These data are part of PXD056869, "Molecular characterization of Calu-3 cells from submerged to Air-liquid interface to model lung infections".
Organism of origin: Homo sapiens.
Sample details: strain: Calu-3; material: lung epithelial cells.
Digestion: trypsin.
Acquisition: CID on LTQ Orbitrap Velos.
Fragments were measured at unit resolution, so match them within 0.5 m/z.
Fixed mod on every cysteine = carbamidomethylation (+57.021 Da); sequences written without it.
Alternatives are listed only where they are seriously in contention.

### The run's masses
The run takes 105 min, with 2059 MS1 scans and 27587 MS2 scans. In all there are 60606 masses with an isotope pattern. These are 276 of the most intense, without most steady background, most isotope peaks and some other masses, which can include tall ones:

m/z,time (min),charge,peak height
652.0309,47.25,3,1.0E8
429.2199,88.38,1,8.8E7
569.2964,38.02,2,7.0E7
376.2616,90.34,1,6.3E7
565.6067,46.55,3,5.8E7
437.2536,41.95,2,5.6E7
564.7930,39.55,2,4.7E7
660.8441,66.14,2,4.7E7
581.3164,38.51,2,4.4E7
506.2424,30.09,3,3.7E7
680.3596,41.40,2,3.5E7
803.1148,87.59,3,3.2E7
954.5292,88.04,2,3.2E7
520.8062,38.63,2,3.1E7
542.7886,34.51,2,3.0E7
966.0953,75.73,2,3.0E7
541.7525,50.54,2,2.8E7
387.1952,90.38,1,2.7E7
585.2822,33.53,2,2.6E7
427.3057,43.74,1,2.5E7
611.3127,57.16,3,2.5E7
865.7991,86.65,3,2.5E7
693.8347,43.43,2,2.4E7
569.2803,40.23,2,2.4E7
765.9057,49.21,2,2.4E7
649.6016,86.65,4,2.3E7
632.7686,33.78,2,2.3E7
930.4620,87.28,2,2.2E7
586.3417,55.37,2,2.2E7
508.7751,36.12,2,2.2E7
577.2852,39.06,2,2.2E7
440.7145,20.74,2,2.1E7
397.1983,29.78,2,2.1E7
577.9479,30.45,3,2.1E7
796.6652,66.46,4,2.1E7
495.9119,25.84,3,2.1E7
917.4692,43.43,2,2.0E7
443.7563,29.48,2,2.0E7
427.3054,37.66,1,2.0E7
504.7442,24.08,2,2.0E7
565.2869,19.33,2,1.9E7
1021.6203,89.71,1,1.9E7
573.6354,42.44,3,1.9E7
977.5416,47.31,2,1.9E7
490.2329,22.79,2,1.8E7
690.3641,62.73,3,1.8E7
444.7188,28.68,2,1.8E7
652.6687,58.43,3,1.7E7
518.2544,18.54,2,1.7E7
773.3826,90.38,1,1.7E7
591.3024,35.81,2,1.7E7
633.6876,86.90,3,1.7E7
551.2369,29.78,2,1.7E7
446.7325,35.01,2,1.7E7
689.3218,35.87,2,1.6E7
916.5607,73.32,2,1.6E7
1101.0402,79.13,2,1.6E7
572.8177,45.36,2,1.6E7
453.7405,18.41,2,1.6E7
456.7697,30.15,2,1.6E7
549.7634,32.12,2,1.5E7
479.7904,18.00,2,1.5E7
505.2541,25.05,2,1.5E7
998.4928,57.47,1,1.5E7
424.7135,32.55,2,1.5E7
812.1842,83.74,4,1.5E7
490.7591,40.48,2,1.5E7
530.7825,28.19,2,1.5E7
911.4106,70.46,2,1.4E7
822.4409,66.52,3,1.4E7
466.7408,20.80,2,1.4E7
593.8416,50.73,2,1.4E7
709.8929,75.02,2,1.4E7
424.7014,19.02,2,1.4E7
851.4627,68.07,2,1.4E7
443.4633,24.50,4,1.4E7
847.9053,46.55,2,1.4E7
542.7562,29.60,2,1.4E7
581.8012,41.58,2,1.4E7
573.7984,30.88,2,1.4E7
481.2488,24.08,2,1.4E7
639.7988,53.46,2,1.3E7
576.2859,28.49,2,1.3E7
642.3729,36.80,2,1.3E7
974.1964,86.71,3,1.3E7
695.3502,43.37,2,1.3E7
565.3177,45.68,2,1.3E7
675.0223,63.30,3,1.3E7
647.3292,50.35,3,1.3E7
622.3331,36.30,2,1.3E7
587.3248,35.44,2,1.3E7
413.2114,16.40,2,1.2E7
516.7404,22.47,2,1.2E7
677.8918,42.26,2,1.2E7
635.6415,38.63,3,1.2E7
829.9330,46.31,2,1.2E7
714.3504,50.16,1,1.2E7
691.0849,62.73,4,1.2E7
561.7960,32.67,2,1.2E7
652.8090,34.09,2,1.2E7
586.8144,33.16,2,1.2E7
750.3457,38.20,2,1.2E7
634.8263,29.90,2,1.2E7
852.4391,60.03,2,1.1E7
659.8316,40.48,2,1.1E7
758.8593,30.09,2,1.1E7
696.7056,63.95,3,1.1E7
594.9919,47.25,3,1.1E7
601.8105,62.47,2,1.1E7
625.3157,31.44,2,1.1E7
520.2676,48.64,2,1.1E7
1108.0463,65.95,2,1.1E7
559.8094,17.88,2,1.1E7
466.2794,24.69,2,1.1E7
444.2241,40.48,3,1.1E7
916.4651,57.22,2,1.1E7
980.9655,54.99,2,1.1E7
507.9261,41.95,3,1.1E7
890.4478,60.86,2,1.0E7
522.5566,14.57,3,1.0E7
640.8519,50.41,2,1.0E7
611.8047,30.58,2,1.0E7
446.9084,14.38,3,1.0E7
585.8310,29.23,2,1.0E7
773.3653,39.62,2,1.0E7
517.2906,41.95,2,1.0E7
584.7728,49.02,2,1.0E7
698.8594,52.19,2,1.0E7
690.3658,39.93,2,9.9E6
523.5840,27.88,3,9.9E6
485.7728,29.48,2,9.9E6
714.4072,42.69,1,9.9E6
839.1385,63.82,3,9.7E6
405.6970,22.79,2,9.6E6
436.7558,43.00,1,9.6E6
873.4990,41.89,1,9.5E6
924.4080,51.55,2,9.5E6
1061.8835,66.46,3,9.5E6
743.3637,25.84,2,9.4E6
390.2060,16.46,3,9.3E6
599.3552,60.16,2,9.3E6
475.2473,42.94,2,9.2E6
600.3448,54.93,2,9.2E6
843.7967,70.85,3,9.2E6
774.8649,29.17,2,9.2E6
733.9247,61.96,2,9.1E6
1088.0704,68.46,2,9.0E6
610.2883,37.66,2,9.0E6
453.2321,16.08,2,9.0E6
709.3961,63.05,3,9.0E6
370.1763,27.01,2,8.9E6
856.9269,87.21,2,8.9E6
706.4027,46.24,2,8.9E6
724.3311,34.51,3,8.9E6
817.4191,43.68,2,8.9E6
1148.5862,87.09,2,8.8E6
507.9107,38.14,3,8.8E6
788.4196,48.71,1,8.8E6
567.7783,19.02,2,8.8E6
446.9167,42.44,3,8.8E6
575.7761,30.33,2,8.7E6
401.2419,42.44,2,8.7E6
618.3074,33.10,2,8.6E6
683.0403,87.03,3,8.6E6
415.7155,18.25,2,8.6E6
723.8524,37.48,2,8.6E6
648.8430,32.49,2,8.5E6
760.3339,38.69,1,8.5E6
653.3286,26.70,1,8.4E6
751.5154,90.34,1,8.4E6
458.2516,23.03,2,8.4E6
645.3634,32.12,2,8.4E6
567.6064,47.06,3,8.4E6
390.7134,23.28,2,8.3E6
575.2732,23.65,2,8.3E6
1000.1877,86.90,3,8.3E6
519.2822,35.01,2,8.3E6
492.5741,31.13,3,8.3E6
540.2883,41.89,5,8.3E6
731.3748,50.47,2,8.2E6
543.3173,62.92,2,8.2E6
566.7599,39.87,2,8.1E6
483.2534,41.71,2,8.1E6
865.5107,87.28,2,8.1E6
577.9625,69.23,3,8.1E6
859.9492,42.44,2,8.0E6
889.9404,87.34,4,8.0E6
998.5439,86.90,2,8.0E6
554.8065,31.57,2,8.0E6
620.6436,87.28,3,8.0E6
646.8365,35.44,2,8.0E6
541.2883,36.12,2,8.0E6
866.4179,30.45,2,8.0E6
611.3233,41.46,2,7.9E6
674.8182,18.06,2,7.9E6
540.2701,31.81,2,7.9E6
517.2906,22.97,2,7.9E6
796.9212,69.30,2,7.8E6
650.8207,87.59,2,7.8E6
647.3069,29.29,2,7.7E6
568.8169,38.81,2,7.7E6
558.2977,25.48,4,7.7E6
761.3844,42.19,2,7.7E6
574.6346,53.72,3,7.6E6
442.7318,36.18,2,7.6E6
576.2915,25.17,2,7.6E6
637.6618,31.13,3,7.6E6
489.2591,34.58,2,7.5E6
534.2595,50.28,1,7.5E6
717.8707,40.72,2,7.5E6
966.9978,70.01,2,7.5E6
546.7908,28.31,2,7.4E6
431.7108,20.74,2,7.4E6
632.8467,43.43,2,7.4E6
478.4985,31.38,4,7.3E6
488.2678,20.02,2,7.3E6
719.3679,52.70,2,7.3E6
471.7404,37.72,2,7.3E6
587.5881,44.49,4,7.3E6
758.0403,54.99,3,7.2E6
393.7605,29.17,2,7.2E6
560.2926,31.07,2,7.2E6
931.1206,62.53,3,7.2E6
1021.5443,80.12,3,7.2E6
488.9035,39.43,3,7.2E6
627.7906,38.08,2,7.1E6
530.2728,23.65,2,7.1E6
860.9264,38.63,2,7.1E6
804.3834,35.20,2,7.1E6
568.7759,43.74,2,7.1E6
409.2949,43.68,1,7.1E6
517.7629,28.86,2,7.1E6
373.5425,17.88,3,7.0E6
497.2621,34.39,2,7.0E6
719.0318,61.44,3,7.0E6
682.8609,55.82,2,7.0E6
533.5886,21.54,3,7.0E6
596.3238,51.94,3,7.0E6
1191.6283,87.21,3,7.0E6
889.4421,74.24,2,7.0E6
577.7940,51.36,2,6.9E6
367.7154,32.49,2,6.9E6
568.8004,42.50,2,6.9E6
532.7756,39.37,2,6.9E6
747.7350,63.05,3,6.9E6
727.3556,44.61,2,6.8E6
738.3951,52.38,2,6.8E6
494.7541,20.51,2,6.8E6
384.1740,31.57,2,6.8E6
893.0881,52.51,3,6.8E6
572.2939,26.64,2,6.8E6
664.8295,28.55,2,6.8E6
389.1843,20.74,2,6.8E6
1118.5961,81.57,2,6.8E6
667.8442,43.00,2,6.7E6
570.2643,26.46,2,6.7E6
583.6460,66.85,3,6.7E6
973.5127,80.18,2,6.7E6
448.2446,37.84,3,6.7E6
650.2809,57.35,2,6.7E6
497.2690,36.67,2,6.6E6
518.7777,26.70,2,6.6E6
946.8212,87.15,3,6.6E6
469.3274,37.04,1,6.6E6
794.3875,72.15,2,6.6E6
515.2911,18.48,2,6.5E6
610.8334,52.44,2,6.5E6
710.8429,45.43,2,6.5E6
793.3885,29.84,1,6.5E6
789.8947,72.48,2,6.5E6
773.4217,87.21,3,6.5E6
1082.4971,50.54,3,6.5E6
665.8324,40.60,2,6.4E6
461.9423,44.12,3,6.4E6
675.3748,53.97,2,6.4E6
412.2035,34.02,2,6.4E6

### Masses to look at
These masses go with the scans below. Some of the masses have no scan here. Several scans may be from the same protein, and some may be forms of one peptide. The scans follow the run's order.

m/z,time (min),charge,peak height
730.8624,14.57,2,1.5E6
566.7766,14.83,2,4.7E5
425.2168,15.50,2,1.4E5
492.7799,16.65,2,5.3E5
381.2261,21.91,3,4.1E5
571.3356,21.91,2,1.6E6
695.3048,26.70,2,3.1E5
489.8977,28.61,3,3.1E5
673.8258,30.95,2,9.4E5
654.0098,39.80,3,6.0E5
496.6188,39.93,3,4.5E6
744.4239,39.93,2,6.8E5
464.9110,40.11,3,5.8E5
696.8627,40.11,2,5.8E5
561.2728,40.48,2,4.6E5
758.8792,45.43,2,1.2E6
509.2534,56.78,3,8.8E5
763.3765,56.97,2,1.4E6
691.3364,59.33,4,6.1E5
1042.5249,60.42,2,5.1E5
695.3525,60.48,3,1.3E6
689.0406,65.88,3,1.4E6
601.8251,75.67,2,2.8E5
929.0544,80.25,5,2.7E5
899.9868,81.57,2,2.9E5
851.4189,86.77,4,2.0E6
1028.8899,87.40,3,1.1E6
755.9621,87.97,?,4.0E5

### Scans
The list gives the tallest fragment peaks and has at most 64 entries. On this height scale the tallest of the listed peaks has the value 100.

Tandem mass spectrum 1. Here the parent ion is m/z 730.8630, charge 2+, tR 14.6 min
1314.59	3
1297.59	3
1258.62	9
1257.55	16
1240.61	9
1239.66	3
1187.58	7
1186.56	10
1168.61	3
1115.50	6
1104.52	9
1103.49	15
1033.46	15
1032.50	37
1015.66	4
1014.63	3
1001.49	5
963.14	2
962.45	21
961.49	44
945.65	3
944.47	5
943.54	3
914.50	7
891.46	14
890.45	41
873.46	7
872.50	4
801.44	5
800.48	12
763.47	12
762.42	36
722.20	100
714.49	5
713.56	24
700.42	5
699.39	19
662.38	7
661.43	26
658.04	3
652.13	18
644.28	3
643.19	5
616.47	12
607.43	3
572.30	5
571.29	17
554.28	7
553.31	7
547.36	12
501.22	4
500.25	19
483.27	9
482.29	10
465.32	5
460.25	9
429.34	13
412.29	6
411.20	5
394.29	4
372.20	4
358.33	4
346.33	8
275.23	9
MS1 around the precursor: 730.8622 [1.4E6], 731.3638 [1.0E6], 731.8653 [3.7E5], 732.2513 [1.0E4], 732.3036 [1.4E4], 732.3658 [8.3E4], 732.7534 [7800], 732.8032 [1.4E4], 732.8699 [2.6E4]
Hits: {"SAAQAAAQTNSNAAGK": "high"}
Protein: SERPINE1 mRNA-binding protein 1 (SERBP1, Q8NC51)
Assignments:
y3 275.23
y4 346.33
b4 358.33
b5-H2O 411.20
b5-NH3 412.29
b5 429.34
y5 460.25
b6-H2O 482.29
b6 500.25
b6 isotope 501.22
y6 547.36
b7-H2O 553.31
b7-NH3 554.28
b7 571.29
b7 isotope 572.30
y13(2+) 616.47
y14(2+) 652.13
y7 661.43
y7 isotope 662.38
b8 699.39
b8 isotope 700.42
precursor-H2O(2+) 722.20
y8 762.42
y8 isotope 763.47
b9 800.48
b9 isotope 801.44
y9-H2O 872.50
y9-NH3 873.46
y9 890.45
y9 isotope 891.46
b10 914.50
y10-H2O 943.54
y10-NH3 944.47
y10-NH3 isotope 945.65
y10 961.49
y10 isotope 962.45
b11 1001.49
y11-H2O 1014.63
y11 1032.50
y11 isotope 1033.46
y12 1103.49
y12 isotope 1104.52
b12 1115.50
b13-H2O 1168.61
b13 1186.56
b13 isotope 1187.58
b14-H2O 1239.66
b14-NH3 1240.61
b14 1257.55
b14 isotope 1258.62
b15-NH3 1297.59
b15 1314.59

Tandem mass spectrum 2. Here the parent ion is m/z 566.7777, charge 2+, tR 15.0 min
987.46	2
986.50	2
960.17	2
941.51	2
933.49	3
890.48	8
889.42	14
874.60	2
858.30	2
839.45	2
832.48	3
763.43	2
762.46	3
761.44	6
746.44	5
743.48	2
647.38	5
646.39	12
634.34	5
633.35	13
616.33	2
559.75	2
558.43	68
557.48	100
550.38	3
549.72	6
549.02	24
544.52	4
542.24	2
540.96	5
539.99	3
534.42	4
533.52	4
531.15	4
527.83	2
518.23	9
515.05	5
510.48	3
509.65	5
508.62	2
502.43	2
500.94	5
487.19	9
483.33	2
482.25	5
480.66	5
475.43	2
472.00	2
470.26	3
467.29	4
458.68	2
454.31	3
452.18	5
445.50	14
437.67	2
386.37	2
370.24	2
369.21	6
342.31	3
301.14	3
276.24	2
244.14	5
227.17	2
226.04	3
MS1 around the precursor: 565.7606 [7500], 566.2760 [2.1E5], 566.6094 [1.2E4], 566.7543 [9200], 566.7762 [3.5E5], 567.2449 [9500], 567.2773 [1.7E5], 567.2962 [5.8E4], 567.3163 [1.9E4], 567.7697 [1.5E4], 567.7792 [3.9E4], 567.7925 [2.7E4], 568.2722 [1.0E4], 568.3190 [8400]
Hits: {"NEGADGQWKK": "high"}
Protein: SERPINE1 mRNA-binding protein 1 (SERBP1, Q8NC51)
Assignments:
b2-H2O 226.04
b2 244.14
b3 301.14
y8(2+) 445.50
b5-NH3 470.26
b5 487.19
precursor-H2O(2+) 557.48
y5 646.39
y5 isotope 647.38
y6 761.44
y6 isotope 762.46
y7 832.48
b8 858.30
y8 889.42
y8 isotope 890.48
b9 986.50

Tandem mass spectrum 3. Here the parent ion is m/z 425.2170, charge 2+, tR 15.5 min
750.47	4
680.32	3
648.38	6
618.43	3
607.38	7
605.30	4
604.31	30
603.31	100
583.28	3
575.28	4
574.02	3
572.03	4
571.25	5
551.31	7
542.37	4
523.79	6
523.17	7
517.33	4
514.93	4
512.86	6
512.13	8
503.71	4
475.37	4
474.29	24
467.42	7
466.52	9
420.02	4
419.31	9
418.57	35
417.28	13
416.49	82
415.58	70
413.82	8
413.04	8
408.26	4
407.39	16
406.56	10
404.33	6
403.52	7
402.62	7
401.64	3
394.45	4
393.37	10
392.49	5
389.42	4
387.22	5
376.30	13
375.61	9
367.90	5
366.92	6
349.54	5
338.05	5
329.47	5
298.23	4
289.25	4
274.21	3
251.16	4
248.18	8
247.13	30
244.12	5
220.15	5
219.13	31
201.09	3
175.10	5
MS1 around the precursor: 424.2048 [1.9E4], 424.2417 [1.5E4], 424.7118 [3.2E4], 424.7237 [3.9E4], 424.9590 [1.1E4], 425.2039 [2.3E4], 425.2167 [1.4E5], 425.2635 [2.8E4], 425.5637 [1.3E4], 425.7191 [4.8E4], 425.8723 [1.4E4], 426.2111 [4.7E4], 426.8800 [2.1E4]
Hits: {"VFEGQNR": "high"}
Protein: Protein ERGIC-53 (LMAN1, P49257)
Assignments:
y1 175.10
a2 219.13
b2 247.13
y2 289.25
y6(2+) 375.61
b3 376.30
precursor-H2O(2+) 416.49
y3 417.28
y4 474.29
y4 isotope 475.37
y5 603.31
y5 isotope 604.31
y6 750.47

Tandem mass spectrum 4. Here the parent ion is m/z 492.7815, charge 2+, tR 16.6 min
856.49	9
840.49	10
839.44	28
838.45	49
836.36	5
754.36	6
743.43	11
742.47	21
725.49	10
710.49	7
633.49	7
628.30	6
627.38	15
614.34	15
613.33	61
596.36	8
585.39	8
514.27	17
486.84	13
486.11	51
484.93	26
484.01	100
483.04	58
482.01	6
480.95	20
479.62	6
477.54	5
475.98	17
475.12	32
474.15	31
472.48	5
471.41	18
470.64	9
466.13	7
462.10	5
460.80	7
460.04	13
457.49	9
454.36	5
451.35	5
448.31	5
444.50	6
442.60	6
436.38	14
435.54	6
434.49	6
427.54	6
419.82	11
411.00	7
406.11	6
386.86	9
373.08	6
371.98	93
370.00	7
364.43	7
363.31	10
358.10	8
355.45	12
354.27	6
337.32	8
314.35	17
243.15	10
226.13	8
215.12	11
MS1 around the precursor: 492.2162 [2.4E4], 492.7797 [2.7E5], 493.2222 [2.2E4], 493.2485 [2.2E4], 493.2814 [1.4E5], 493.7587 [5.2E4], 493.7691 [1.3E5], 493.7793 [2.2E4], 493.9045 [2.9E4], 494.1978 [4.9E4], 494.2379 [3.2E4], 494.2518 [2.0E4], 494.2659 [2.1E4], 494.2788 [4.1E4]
Hits: {"LEDRVPQK": "high"}
Protein: Alpha-actinin-4 (ACTN4, O43707)
Assignments:
a2 215.12
b2 243.15
y5(2+) 314.35
y3-H2O 354.27
b3 358.10
y6(2+) 371.98
y7(2+) 436.38
y4-NH3 454.36
y4 471.41
y4 isotope 472.48
precursor-H2O(2+) 484.01
b4 514.27
a5 585.39
b5-NH3 596.36
b5 613.33
b5 isotope 614.34
y5 627.38
y5 isotope 628.30
b6 710.49
y6 742.47
y6 isotope 743.43
b7 838.45
b7 isotope 839.44

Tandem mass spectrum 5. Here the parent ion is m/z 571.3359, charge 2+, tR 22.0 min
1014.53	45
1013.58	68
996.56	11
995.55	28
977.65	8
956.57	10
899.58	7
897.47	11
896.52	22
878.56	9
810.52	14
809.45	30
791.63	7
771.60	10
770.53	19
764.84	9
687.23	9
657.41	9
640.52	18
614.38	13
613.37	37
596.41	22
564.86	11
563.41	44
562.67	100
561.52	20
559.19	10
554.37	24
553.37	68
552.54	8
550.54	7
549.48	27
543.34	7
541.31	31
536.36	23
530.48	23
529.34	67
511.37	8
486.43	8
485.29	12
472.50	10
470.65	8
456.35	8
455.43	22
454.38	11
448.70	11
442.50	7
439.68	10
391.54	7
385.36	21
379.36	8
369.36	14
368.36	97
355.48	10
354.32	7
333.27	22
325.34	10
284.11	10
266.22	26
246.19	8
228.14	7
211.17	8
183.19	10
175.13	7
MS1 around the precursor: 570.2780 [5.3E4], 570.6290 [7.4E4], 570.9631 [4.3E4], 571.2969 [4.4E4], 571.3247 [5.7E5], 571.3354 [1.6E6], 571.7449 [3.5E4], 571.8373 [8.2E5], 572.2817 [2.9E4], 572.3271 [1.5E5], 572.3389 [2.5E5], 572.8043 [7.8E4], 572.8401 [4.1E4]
Hits: {"KGGEIQPVSVK": "high"}
Protein: 10 kDa heat shock protein, mitochondrial (HSPE1, P61604)
Assignments:
y2-H2O 228.14
y2 246.19
y3 333.27
b4-H2O 354.32
b5 485.29
y5-H2O 511.37
y5 529.34
y5 isotope 530.48
precursor-H2O(2+) 562.67
b6-NH3 596.41
b6 613.37
b6 isotope 614.38
y6 657.41
y7 770.53
y7 isotope 771.60
b8 809.45
b8 isotope 810.52
b9-H2O 878.56
b9 896.52
b9 isotope 897.47
y8 899.58
y9 956.57
b10-H2O 977.65
b10 995.55
y10 1013.58
y10 isotope 1014.53

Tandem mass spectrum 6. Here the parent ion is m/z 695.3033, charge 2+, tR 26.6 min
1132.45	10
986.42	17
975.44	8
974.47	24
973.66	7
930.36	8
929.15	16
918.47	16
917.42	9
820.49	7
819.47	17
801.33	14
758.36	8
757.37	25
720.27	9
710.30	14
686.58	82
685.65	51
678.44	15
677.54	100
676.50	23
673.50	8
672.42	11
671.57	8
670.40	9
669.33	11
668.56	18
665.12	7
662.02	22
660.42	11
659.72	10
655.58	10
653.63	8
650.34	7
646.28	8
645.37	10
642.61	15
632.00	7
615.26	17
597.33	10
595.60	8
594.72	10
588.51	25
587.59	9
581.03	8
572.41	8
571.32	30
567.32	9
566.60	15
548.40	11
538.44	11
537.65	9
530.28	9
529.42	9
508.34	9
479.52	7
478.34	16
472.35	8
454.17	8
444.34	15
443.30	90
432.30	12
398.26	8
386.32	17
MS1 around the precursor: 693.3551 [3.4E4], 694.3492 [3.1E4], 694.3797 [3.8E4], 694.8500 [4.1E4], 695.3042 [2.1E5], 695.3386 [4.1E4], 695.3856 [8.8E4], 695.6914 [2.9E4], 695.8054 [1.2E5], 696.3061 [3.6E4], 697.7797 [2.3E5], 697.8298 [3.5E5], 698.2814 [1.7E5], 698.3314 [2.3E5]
Hits: {"EQGTGCWQGPNR": "high"}
Protein: Glucosidase 2 subunit beta (PRKCSH, P14314)
Assignments:
y3 386.32
b4-H2O 398.26
y4 443.30
y4 isotope 444.34
y9(2+) 538.44
y5 571.32
y5 isotope 572.41
b6-H2O 615.26
precursor-H2O(2+) 686.58
y6 757.37
y6 isotope 758.36
b7-H2O 801.33
b7 819.47
b7 isotope 820.49
y7 917.42
y8 974.47
y8 isotope 975.44
b9-H2O 986.42
y10 1132.45

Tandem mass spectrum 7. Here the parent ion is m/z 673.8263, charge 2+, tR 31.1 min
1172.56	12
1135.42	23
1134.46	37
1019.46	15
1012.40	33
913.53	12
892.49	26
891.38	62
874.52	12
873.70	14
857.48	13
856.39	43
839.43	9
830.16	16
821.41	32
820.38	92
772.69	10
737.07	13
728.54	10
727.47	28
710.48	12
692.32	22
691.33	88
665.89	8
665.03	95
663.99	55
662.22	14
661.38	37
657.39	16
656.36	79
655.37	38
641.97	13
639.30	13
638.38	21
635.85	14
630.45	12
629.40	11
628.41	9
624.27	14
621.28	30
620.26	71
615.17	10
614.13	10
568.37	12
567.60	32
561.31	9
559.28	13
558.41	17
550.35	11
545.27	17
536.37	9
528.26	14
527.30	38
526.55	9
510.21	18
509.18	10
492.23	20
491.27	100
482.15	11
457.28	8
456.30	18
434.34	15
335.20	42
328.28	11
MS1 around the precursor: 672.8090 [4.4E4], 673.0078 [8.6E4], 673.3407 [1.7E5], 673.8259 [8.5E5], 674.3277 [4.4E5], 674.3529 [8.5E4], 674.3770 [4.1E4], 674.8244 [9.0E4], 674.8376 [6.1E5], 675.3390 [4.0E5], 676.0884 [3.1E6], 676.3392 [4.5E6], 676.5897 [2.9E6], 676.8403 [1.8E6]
Hits: {"VLDQAEAEGVCR": "high"}
Protein: Calcyphosin (CAPS, Q13938)
Assignments:
b3 328.28
y2 335.20
y3 434.34
b4 456.30
y4 491.27
y4 isotope 492.23
b5-NH3 or y9(2+) 510.21
b5 527.30
b5 isotope 528.26
y5 620.26
y5 isotope 621.28
y11(2+) 624.27
b6-H2O 638.38
b6 656.36
b6 isotope 657.39
precursor-H2O(2+) 665.03
y6 691.33
y6 isotope 692.32
b7 727.47
b7 isotope 728.54
y7 820.38
y7 isotope 821.41
b8-NH3 839.43
b8 856.39
b8 isotope 857.48
y8 891.38
y8 isotope 892.49
b9 913.53
b10 1012.40
y9 1019.46
y10 1134.46
y10 isotope 1135.42
b11 1172.56

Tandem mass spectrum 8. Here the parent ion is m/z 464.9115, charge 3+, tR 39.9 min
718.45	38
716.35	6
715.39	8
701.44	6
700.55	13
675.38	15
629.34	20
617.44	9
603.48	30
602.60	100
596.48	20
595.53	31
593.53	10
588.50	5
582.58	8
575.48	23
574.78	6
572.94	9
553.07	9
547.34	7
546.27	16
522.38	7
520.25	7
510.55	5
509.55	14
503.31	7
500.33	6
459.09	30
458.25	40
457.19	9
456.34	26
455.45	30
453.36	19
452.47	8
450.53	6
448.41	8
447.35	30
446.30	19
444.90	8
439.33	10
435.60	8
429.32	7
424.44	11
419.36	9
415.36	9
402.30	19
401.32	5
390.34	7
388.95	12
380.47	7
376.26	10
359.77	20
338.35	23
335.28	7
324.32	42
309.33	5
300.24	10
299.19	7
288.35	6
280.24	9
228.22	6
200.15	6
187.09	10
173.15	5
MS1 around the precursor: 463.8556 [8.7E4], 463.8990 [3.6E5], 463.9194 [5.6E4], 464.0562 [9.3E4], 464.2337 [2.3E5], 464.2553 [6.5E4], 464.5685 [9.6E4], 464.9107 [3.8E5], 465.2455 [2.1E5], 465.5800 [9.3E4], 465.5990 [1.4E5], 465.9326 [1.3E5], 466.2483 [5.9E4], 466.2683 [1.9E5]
Hits: {"GDKNFITAEELR": "fairly high"}
Protein: Alpha-actinin-4 (ACTN4, O43707)
Assignments:
b2 173.15
y2 288.35
b6(2+) 338.35
y6(2+) 359.77
b7(2+) 388.95
b4 or b8-H2O(2+) 415.36
b8(2+) 424.44
y4 546.27
y4 isotope 547.34
y5 617.44
b6 675.38
y6 718.45

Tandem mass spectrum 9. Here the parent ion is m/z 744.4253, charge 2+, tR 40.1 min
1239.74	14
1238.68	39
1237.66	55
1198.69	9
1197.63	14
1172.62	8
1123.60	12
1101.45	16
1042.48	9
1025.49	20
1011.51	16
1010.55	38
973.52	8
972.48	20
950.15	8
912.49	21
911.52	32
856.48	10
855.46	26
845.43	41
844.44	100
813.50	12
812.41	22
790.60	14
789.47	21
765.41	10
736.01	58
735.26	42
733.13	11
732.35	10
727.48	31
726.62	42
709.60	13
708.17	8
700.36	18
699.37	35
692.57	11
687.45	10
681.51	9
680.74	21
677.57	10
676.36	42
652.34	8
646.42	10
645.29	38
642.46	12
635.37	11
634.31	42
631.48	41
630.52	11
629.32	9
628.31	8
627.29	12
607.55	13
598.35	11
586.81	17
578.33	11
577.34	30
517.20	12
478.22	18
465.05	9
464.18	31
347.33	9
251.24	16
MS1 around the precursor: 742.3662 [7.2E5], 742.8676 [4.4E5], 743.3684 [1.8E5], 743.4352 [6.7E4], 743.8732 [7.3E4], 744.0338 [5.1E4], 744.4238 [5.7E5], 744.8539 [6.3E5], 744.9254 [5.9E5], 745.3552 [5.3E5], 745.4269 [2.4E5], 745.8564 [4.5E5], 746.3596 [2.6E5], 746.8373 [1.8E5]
Hits: {"LHLGRVLGYGAFGK": "fairly high"}
Protein: Vascular endothelial growth factor receptor 3 (FLT4, P35916)
Assignments:
b2 251.24
b5 577.34
b5 isotope 578.33
b6 676.36
y7 699.37
y7 isotope 700.36
precursor-H2O(2+) 735.26
b7 789.47
b7 isotope 790.60
y8 812.41
y8 isotope 813.50
y9 911.52
y9 isotope 912.49
y12 1237.66
y12 isotope 1238.68

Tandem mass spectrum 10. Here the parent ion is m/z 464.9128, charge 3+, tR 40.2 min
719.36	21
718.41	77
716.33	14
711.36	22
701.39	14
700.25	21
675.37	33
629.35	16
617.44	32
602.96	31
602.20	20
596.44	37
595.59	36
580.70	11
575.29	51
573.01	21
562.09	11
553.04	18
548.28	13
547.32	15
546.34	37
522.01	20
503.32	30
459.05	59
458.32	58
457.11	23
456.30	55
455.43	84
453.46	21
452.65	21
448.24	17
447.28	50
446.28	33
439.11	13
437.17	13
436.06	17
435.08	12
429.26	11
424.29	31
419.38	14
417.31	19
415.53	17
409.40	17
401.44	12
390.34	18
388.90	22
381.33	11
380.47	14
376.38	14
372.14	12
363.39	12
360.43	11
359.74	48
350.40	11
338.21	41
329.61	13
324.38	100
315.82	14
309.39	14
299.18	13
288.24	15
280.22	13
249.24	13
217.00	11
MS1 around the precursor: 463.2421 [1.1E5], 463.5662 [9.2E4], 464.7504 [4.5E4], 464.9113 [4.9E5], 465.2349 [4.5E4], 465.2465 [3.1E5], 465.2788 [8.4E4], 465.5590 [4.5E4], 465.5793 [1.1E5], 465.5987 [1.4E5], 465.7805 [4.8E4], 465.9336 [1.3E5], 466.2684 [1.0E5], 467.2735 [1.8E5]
The same precursor as scan 8 and at about the same time. Shared peaks include that scan's b6(2+), b7(2+), b8(2+), y2, y4, y5, y6 and y6(2+).
Hits: {"GDKNFITAEELR": "high"}
Protein: Alpha-actinin-4 (ACTN4, O43707)
Assignments:
y2 288.24
b6(2+) 338.21
y6(2+) 359.74
b7(2+) 388.90
y3 417.31
b8(2+) 424.29
y11(3+) 446.28
precursor-H2O(3+) 459.05
y4 546.34
y4 isotope 547.32
y5 617.44
b6 675.37
y6 718.41
y6 isotope 719.36

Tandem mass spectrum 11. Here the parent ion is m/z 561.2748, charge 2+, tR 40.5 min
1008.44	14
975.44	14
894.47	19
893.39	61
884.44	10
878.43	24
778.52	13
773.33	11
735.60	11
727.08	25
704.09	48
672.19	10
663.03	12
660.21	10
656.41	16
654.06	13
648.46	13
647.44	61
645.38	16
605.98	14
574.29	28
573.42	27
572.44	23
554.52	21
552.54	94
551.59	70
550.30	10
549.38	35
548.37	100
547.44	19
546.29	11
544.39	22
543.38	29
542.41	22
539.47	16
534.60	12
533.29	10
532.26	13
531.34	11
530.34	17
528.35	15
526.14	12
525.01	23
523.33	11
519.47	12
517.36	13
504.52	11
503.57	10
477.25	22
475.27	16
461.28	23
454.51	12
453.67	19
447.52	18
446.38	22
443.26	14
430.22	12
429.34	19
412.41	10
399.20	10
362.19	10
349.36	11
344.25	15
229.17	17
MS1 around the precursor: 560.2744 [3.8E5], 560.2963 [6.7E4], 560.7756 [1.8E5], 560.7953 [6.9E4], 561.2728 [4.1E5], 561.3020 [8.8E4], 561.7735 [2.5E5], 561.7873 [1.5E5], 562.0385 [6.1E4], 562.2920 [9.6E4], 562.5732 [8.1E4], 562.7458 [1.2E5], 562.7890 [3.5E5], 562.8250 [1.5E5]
Hits: {"IDDMVAQAMK": "high"}
Protein: Isocitrate dehydrogenase [NADP] cytoplasmic (IDH1, O75874)
Assignments:
b2 229.17
b3 344.25
y3 349.36
b4 475.27
y4 477.25
y5 548.37
y5 isotope 549.38
precursor-H2O(2+) 552.54
b5 574.29
b6 645.38
y6 647.44
y6 isotope 648.46
b7 773.33
y7 778.52
y8 893.39
y8 isotope 894.47
b9 975.44
y9 1008.44

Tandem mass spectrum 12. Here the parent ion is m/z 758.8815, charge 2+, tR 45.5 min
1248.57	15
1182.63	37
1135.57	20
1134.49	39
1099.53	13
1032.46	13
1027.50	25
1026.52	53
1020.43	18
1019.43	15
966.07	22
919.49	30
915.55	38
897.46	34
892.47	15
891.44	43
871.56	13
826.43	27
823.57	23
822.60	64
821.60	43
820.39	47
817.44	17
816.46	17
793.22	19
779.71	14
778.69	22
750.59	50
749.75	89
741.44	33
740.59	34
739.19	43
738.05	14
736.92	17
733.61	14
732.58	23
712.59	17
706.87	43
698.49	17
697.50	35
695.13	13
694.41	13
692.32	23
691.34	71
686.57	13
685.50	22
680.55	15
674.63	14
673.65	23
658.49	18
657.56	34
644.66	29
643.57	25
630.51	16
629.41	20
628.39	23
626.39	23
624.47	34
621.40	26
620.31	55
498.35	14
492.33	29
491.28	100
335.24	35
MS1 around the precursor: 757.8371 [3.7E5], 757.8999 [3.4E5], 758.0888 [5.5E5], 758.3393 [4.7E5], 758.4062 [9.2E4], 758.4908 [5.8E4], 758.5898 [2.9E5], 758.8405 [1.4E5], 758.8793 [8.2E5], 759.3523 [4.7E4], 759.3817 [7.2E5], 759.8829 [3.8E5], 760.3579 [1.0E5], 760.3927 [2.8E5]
Compared with scan 7, the neutral mass is about 170.11 Da heavier. Shared peaks include scan 7's y4, y5, y6, y7, y8, y9, y10 and y11(2+). Shifted by that mass: that scan's b3 to 498.35 (b5 here), b4 to 626.39 (b6 here), b5 to 697.50 (b7 here), b6 to 826.43 (b8 here), b7 to 897.46 (b9 here).
Hits: {"GLVLDQAEAEGVCR": "high"}
Protein: Calcyphosin (CAPS, Q13938)
Assignments:
y2 335.24
y4 491.28
y4 isotope 492.33
b5 498.35
y5 620.31
y5 isotope 621.40
y11(2+) 624.47
b6 626.39
y6 691.34
y6 isotope 692.32
b7 697.50
b7 isotope 698.49
precursor-H2O(2+) 749.75
y7 820.39
b8 826.43
y8 891.44
y8 isotope 892.47
b9 897.46
y9 1019.43
b10 1026.52
b10 isotope 1027.50
y10 1134.49
y10 isotope 1135.57
b12 1182.63

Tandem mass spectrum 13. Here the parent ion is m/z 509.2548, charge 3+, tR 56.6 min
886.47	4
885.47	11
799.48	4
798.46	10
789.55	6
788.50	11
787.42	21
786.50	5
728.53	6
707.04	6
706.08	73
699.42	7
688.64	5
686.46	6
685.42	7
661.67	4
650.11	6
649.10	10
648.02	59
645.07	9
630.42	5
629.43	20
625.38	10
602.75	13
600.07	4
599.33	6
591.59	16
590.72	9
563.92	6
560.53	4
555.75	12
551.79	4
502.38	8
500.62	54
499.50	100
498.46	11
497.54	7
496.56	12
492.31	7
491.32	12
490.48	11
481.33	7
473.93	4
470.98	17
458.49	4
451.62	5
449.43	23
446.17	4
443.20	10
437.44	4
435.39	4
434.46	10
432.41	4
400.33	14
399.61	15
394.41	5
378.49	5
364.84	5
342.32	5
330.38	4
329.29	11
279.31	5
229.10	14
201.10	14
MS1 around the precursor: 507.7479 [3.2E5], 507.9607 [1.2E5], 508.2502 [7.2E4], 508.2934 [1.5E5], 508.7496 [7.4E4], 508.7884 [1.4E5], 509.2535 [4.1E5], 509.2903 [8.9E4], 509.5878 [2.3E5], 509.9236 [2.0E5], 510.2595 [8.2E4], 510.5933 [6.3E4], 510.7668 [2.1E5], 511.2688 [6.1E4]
Hits: {"HWPFMVVNDAGRP": "fairly high"}
Protein: Heat shock cognate 71 kDa protein (HSPA8, P11142)
Assignments:
y3 329.29
y7(2+) 364.84
y4 400.33
b7(2+) 449.43
y9-H2O(2+) or b12(3+) 470.98
b9(2+) 563.92
b10(2+) 599.33
y6 629.43
y6 isotope 630.42
b5 699.42
b12(2+) 706.08
y7 728.53
b6 798.46
b6 isotope 799.48

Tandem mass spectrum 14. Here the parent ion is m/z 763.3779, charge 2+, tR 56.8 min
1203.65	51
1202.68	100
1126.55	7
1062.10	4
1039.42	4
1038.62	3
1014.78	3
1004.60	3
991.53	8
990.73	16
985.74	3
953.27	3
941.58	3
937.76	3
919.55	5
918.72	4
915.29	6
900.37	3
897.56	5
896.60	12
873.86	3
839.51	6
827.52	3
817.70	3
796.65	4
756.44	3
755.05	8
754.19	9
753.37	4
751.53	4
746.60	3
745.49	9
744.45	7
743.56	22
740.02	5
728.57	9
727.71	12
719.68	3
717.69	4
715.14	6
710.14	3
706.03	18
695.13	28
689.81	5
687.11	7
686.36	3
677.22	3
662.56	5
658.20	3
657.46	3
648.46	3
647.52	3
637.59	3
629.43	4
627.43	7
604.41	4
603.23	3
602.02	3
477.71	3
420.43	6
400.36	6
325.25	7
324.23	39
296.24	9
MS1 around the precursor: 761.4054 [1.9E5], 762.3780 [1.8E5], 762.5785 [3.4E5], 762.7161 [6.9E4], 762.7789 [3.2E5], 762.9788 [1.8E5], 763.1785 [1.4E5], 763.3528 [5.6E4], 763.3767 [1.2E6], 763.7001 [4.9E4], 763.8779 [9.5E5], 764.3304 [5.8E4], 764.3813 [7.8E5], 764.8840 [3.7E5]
The same neutral mass as scan 13, at another charge and at about the same time. Shared peaks include scan 13's b12(2+), y4 and y6.
Hits: {"HWPFMVVNDAGRP": "high"}
Protein: Heat shock cognate 71 kDa protein (HSPA8, P11142)
Assignments:
a2 296.24
b2 324.23
y4 400.36
y6 629.43
y12(2+) 695.13
b12(2+) 706.03
precursor-H2O(2+) 754.19
y8 827.52
b7 897.56
y9-NH3 941.58
b9 1126.55
y11 1202.68
y11 isotope 1203.65

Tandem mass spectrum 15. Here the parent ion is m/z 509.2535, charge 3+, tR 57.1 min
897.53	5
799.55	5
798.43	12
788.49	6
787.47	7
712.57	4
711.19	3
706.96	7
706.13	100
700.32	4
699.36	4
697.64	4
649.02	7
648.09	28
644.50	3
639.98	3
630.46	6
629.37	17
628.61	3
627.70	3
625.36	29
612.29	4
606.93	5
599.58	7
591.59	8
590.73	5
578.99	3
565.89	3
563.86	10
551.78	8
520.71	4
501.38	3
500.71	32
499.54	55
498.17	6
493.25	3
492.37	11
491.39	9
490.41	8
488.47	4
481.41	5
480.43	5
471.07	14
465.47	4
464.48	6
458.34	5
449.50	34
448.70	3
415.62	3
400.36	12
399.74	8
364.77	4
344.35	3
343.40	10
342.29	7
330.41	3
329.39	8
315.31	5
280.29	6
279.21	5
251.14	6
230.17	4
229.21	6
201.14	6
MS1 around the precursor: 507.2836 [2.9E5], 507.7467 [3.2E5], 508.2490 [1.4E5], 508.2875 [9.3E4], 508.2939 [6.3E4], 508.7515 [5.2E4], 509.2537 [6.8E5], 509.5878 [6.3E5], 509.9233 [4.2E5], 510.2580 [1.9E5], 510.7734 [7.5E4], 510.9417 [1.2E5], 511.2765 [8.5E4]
Same neutral mass as scan 14, in a different charge state and at about the same time. The peaks in common include that scan's b7, b12(2+), y4 and y6.
Hits: {"HWPFMVVNDAGRP": "high"}
Protein: Heat shock cognate 71 kDa protein (HSPA8, P11142)
Assignments:
y6(2+) 315.31
y3 329.39
y7(2+) 364.77
b6(2+) 399.74
y4 400.36
b7(2+) 449.50
b12(3+) or y9-H2O(2+) 471.07
b9(2+) 563.86
y6 629.37
y6 isotope 630.46
b5 699.36
b12(2+) 706.13
b6 798.43
b6 isotope 799.55
b7 897.53

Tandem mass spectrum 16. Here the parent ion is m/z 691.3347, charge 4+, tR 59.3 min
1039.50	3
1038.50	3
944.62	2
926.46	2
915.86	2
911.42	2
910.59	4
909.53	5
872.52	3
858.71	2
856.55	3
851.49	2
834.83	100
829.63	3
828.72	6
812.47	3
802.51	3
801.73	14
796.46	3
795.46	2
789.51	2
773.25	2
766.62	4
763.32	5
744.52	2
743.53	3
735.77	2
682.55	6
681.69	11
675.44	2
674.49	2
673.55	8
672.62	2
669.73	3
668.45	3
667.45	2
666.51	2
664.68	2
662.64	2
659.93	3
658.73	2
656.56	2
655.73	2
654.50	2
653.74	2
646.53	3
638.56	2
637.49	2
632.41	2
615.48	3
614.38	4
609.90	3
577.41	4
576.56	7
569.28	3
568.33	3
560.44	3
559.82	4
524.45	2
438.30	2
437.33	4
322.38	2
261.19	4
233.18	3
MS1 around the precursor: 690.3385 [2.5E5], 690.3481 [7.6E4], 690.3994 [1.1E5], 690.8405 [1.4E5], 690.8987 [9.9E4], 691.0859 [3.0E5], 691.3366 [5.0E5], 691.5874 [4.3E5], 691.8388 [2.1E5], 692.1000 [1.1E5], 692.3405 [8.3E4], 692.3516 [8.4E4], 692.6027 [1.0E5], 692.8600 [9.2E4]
Hits: {"FIVDGWHEMDAENPLHQPSPSLN[+0.9840]K": "medium", "FIVDGWHEMDAENPLHQ[+0.9840]PSPSLNK": "very low", "FIVDGWHEMDAENPLHQPSPSLNK with an M+1 precursor": "very low"}
Protein: Hydroxyacyl-coenzyme A dehydrogenase, mitochondrial (HADH, Q16836), if the peptide is right
Assignments, taking the likeliest candidate:
a2 233.18
b2 261.19
y7 743.53
y21(3+) 801.73
y22(3+) or b22(3+) 834.83

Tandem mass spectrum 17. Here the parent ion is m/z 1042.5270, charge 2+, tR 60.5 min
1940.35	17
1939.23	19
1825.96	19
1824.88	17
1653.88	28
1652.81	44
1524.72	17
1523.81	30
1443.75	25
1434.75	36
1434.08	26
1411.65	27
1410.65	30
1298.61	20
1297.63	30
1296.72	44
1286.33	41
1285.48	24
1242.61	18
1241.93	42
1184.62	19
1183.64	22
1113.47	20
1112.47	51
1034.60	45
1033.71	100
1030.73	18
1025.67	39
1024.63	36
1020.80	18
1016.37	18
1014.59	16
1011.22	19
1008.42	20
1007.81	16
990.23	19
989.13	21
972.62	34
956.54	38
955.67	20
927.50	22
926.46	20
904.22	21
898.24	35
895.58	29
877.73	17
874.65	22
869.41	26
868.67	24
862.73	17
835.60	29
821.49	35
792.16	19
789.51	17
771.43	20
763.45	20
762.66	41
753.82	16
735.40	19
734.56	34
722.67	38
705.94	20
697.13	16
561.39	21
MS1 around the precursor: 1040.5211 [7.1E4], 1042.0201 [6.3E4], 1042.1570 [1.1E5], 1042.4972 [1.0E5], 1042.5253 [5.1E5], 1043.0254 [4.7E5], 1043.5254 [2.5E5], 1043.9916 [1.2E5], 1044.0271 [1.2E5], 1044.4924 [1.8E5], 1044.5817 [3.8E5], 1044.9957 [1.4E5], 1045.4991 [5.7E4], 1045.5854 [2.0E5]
Hits: {"YTNFDAERDALNIETAIK": "high"}
Protein: Annexin A2 (ANXA2, P07355) (or a close relative)
Assignments:
y5 561.39
b12(2+) 705.94
y13(2+) 722.67
b13(2+) 762.66
y7-NH3 771.43
y9-NH3 955.67
y9 972.62
precursor-H2O(2+) 1033.71
b9 1112.47
b9 isotope 1113.47
b10 1183.64
b10 isotope 1184.62
b11 1296.72
b11 isotope 1297.63
b12 1410.65
b12 isotope 1411.65
y13 1443.75
b13 1523.81
b13 isotope 1524.72
b14 1652.81
b14 isotope 1653.88
b16 1824.88
b16 isotope 1825.96

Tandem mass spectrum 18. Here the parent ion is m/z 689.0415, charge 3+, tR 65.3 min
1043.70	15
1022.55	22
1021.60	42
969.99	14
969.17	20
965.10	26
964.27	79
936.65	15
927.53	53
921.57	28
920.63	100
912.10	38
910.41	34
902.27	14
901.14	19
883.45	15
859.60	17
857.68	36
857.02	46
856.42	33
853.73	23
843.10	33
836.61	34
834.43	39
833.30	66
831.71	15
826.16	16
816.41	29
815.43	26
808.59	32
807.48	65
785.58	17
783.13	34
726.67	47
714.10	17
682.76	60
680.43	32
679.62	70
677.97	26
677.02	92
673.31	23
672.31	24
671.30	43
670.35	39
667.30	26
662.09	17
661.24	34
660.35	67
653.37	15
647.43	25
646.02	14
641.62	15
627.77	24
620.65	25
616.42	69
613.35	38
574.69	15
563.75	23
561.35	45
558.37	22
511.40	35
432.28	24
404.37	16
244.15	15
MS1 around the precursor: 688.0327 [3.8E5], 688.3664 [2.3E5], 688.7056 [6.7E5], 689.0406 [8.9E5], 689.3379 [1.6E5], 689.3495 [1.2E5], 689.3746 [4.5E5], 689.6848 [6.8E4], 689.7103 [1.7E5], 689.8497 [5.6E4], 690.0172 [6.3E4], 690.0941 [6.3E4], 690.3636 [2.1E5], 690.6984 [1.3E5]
Hits: {"HSQFIGYPITLFVEKER with an M+1 precursor": "fairly high"}
Protein: Heat shock protein HSP 90-alpha (HSP90AA1, P07900)
Assignments:
y6(2+) 404.37
y3 432.28
y8(2+) 511.40
y4 561.35
b5 613.35
y10(2+) 616.42
b6-NH3 653.37
y5 660.35
y5 isotope 661.24
b6 670.35
precursor-H2O(3+) 682.76
y12(2+) 726.67
y13(2+) 783.13
y6 807.48
y6 isotope 808.59
b7-H2O 815.43
b7-NH3 816.41
b7 833.30
b7 isotope 834.43
y14(2+) 856.42
y7 or y15(2+) 920.63
b16-H2O(2+) 936.65
y16(2+) 964.27
y8 1021.60
y8 isotope 1022.55
b9 1043.70

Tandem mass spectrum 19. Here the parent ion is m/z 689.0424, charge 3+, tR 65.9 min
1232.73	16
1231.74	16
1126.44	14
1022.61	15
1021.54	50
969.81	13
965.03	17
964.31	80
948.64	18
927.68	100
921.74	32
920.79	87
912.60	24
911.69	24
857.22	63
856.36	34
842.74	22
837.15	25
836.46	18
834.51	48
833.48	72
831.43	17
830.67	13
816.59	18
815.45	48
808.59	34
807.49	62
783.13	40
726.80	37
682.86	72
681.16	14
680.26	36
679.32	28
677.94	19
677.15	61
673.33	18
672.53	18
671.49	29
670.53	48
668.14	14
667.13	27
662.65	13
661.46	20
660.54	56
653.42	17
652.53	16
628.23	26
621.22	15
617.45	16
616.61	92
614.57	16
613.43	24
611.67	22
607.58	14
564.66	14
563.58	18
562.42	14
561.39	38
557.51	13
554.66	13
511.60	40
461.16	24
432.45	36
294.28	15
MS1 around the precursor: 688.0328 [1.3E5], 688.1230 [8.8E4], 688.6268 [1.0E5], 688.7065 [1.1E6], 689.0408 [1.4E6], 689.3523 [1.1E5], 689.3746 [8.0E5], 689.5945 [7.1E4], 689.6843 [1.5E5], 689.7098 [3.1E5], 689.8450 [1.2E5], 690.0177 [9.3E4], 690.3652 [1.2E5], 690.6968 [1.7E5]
Hits: {"HSQFIGYPITLFVEKER with an M+1 precursor": "fairly high", "KFLLLM[+15.9949]ASTSACYKLFR": "very low"}
Protein: Heat shock protein HSP 90-alpha (HSP90AA1, P07900)
Assignments, taking the likeliest candidate:
y3 432.45
y7(2+) 461.16
y8(2+) 511.60
y4 561.39
y4 isotope 562.42
b5 613.43
y10(2+) 616.61
b6-H2O 652.53
b6-NH3 653.42
y5 660.54
y5 isotope 661.46
b6 670.53
precursor-H2O(3+) 682.86
y12(2+) 726.80
y13(2+) 783.13
y6 807.49
y6 isotope 808.59
b7 833.48
b7 isotope 834.51
y14(2+) 856.36
y7 or y15(2+) 920.79
y16(2+) 964.31
y8 1021.54
y8 isotope 1022.61
y10 1231.74
y10 isotope 1232.73

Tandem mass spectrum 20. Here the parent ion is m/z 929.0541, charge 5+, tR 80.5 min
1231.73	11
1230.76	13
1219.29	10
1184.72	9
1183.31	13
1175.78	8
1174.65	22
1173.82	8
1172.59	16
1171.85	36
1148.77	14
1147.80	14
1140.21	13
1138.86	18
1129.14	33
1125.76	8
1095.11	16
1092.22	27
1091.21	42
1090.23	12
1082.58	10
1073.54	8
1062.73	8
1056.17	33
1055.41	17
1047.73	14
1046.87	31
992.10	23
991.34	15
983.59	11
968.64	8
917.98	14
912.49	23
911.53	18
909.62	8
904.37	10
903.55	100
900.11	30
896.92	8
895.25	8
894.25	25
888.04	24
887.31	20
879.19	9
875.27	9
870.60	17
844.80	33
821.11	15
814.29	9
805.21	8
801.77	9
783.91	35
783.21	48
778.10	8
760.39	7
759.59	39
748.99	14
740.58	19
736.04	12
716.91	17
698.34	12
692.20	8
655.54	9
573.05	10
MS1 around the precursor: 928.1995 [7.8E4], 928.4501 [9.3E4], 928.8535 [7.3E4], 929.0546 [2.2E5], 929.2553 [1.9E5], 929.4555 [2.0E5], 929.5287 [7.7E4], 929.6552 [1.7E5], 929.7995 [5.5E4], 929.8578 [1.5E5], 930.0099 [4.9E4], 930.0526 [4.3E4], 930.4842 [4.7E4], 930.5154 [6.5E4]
Hits: {"KHEAFESDLAAHQDRVEQIAAIAQELNELDYYDSHNVNTR with an M+1 precursor": "medium"}
Protein: Alpha-actinin-4 (ACTN4, O43707), if the peptide is right
Assignments:
y11(2+) 692.20
y6 740.58
b20(3+) 759.59
b21(3+) 783.21
b18(2+) 1046.87
y18(2+) 1091.21
b20(2+) 1138.86
y30(3+) 1171.85
y20(2+) 1183.31
b22(2+) 1230.76

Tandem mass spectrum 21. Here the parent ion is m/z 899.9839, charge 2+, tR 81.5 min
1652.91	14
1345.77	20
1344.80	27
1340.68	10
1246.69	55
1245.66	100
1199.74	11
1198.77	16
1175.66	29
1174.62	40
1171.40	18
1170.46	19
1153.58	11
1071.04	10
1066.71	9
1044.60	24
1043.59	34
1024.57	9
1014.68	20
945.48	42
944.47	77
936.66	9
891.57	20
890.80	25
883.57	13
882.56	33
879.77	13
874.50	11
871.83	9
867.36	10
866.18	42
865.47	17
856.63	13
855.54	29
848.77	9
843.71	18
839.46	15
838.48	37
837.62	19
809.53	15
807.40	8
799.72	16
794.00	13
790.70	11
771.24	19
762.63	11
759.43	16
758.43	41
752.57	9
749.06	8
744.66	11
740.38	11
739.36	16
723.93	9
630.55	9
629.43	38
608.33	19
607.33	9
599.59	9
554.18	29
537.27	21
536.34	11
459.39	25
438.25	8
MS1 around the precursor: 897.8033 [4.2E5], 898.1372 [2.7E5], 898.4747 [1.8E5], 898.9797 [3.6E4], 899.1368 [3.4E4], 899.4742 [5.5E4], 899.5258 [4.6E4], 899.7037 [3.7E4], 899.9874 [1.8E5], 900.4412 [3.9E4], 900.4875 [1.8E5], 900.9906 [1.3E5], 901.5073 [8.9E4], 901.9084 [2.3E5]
Hits: {"NSGPVVAMVWEGLNVVK": "high"}
Protein: Nucleoside diphosphate kinase B (NME2, P22392) (or a close relative)
Assignments:
b5-NH3 438.25
y4 459.39
b6-H2O 536.34
b6-NH3 537.27
b6 554.18
b7-H2O 607.33
b7-NH3 608.33
y6 629.43
y6 isotope 630.55
b8-NH3 739.36
y7 758.43
y7 isotope 759.43
y15(2+) 799.72
b9 855.54
b9 isotope 856.63
y8 944.47
y8 isotope 945.48
b10-NH3 1024.57
y9 1043.59
y9 isotope 1044.60
b11-NH3 1153.58
b11 1170.46
y10 1174.62
y10 isotope 1175.66
y11 1245.66
y11 isotope 1246.69
b13 1340.68
y12 1344.80
y12 isotope 1345.77
b16 1652.91

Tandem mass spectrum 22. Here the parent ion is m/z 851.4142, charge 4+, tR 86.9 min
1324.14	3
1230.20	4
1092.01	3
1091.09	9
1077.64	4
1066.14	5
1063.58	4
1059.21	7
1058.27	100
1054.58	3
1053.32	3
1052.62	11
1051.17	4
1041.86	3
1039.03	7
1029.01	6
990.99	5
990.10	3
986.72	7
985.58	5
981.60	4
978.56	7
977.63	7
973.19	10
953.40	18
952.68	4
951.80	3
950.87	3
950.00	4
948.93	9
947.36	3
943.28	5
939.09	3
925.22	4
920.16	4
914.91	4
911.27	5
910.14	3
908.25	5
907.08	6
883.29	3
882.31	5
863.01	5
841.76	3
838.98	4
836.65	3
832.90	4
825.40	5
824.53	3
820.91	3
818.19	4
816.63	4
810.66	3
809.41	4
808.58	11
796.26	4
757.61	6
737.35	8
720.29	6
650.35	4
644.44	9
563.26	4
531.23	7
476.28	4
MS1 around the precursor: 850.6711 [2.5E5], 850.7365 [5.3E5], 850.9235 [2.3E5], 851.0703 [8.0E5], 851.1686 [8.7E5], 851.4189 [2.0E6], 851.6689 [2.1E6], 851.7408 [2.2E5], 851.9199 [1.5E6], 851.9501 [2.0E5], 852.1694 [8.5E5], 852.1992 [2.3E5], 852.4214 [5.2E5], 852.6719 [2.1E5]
Hits: {"MVSDINN[+0.9840]GWQHLEQAEKGYEEWLLNEIR": "low", "MVSDINNGWQHLEQAEKGYEEWLLNEIR with an M+1 precursor": "very low", "MVSDIN[+0.9840]NGWQHLEQAEKGYEEWLLNEIR": "very low", "MVSDINNGWQ[+0.9840]HLEQAEKGYEEWLLNEIR": "very low"}
Protein: Alpha-actinin-4 (ACTN4, O43707), if the peptide is right
Assignments, taking the likeliest candidate:
y4 531.23
y5 644.44
y6 757.61
b15(2+) 863.01
y23(3+) 953.40
y8-H2O 1054.58
y26(3+) 1058.27

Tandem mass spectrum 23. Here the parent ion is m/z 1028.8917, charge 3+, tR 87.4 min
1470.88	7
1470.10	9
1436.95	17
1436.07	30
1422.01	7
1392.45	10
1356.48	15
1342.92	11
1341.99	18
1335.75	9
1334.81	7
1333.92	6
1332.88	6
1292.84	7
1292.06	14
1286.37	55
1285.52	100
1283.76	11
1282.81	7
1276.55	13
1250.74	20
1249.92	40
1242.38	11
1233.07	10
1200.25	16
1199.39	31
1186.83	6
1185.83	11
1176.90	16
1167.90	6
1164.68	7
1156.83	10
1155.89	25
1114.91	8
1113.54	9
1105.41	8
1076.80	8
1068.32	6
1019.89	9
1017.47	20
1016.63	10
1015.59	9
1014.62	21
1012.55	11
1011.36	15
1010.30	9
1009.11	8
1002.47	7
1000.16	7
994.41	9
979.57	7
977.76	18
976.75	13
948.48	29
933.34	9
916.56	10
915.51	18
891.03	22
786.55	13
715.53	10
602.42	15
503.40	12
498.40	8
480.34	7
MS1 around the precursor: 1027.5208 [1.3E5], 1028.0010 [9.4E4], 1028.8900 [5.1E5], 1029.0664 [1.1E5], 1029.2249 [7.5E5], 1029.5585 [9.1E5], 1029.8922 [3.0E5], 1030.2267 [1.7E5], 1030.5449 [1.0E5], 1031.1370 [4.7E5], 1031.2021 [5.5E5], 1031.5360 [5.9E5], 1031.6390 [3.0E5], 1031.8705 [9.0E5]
Hits: {"TLSTIATSTDAASVVHSTDLVVEAIVENLK": "high"}
Protein: Hydroxyacyl-coenzyme A dehydrogenase, mitochondrial (HADH, Q16836)
Assignments:
b5-H2O 498.40
y4 503.40
y5 602.42
y6 715.53
y7 786.55
y8 915.51
y8 isotope 916.56
y17(2+) 933.34
y18(2+) 976.75
b20-H2O(2+) 977.76
y9 1014.62
y9 isotope 1015.59
b22-H2O(2+) 1076.80
y21(2+) 1105.41
y22(2+) 1155.89
b24-H2O(2+) 1176.90
b24(2+) 1185.83
y23(2+) 1199.39
b25(2+) 1242.38
y24(2+) 1249.92
b26-H2O(2+) 1282.81
y25(2+) 1285.52
b26(2+) 1292.06
y26-H2O(2+) 1332.88
y26(2+) 1341.99
b27(2+) 1356.48
y27(2+) 1392.45
y28(2+) 1436.07
b29(2+) 1470.10

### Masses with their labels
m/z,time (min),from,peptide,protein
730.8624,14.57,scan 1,SAAQAAAQTNSNAAGK,SERBP1
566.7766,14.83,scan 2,NEGADGQWKK,SERBP1
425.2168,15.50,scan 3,VFEGQNR,LMAN1
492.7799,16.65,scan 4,LEDRVPQK,ACTN4
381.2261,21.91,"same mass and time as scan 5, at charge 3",KGGEIQPVSVK,HSPE1
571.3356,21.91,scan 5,KGGEIQPVSVK,HSPE1
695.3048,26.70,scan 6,EQGTGCWQGPNR,PRKCSH
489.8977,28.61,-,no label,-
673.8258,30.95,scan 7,VLDQAEAEGVCR,CAPS
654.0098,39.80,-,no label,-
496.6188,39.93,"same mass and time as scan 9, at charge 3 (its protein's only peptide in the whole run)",LHLGRVLGYGAFGK,FLT4 (rests on one peptide)
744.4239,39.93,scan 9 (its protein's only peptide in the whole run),LHLGRVLGYGAFGK,FLT4 (rests on one peptide)
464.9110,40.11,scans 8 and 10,GDKNFITAEELR,ACTN4
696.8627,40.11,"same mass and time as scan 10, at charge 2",GDKNFITAEELR,ACTN4
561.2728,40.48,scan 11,IDDMVAQAMK,IDH1
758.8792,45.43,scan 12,GLVLDQAEAEGVCR,CAPS
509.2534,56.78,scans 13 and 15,HWPFMVVNDAGRP,HSPA8
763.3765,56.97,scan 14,HWPFMVVNDAGRP,HSPA8
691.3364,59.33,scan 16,FIVDGWHEMDAENPLHQPSPSLN[+0.9840]K (uncertain),"HADH, if the peptide is right"
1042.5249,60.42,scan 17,YTNFDAERDALNIETAIK,ANXA2 (or a close relative)
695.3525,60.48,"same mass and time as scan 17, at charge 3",YTNFDAERDALNIETAIK,ANXA2 (or a close relative)
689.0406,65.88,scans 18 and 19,HSQFIGYPITLFVEKER with an M+1 precursor,HSP90AA1
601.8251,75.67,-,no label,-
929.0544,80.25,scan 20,KHEAFESDLAAHQDRVEQIAAIAQELNELDYYDSHNVNTR with an M+1 precursor (uncertain),"ACTN4, if the peptide is right"
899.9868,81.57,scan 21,NSGPVVAMVWEGLNVVK,NME2 (or a close relative)
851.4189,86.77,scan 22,MVSDINN[+0.9840]GWQHLEQAEKGYEEWLLNEIR (only a guess),"ACTN4, if the peptide is right"
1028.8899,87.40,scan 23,TLSTIATSTDAASVVHSTDLVVEAIVENLK,HADH
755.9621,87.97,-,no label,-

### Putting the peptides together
- Scans 1 and 2: 2 peptides of SERPINE1 mRNA-binding protein 1 (SERBP1, Q8NC51). These scans cover residues 53-68 and 312-321 of its 408 residues.
- Scans 4, 8 and 10: 2 peptides of Alpha-actinin-4 (ACTN4, O43707). These scans cover residues 316-323 and 857-868 of its 911 residues. Scans 20 and 22 may belong here too.
- Scans 7 and 12: 2 peptides of Calcyphosin (CAPS, Q13938). These scans cover residues 140-153 of its 275 residues.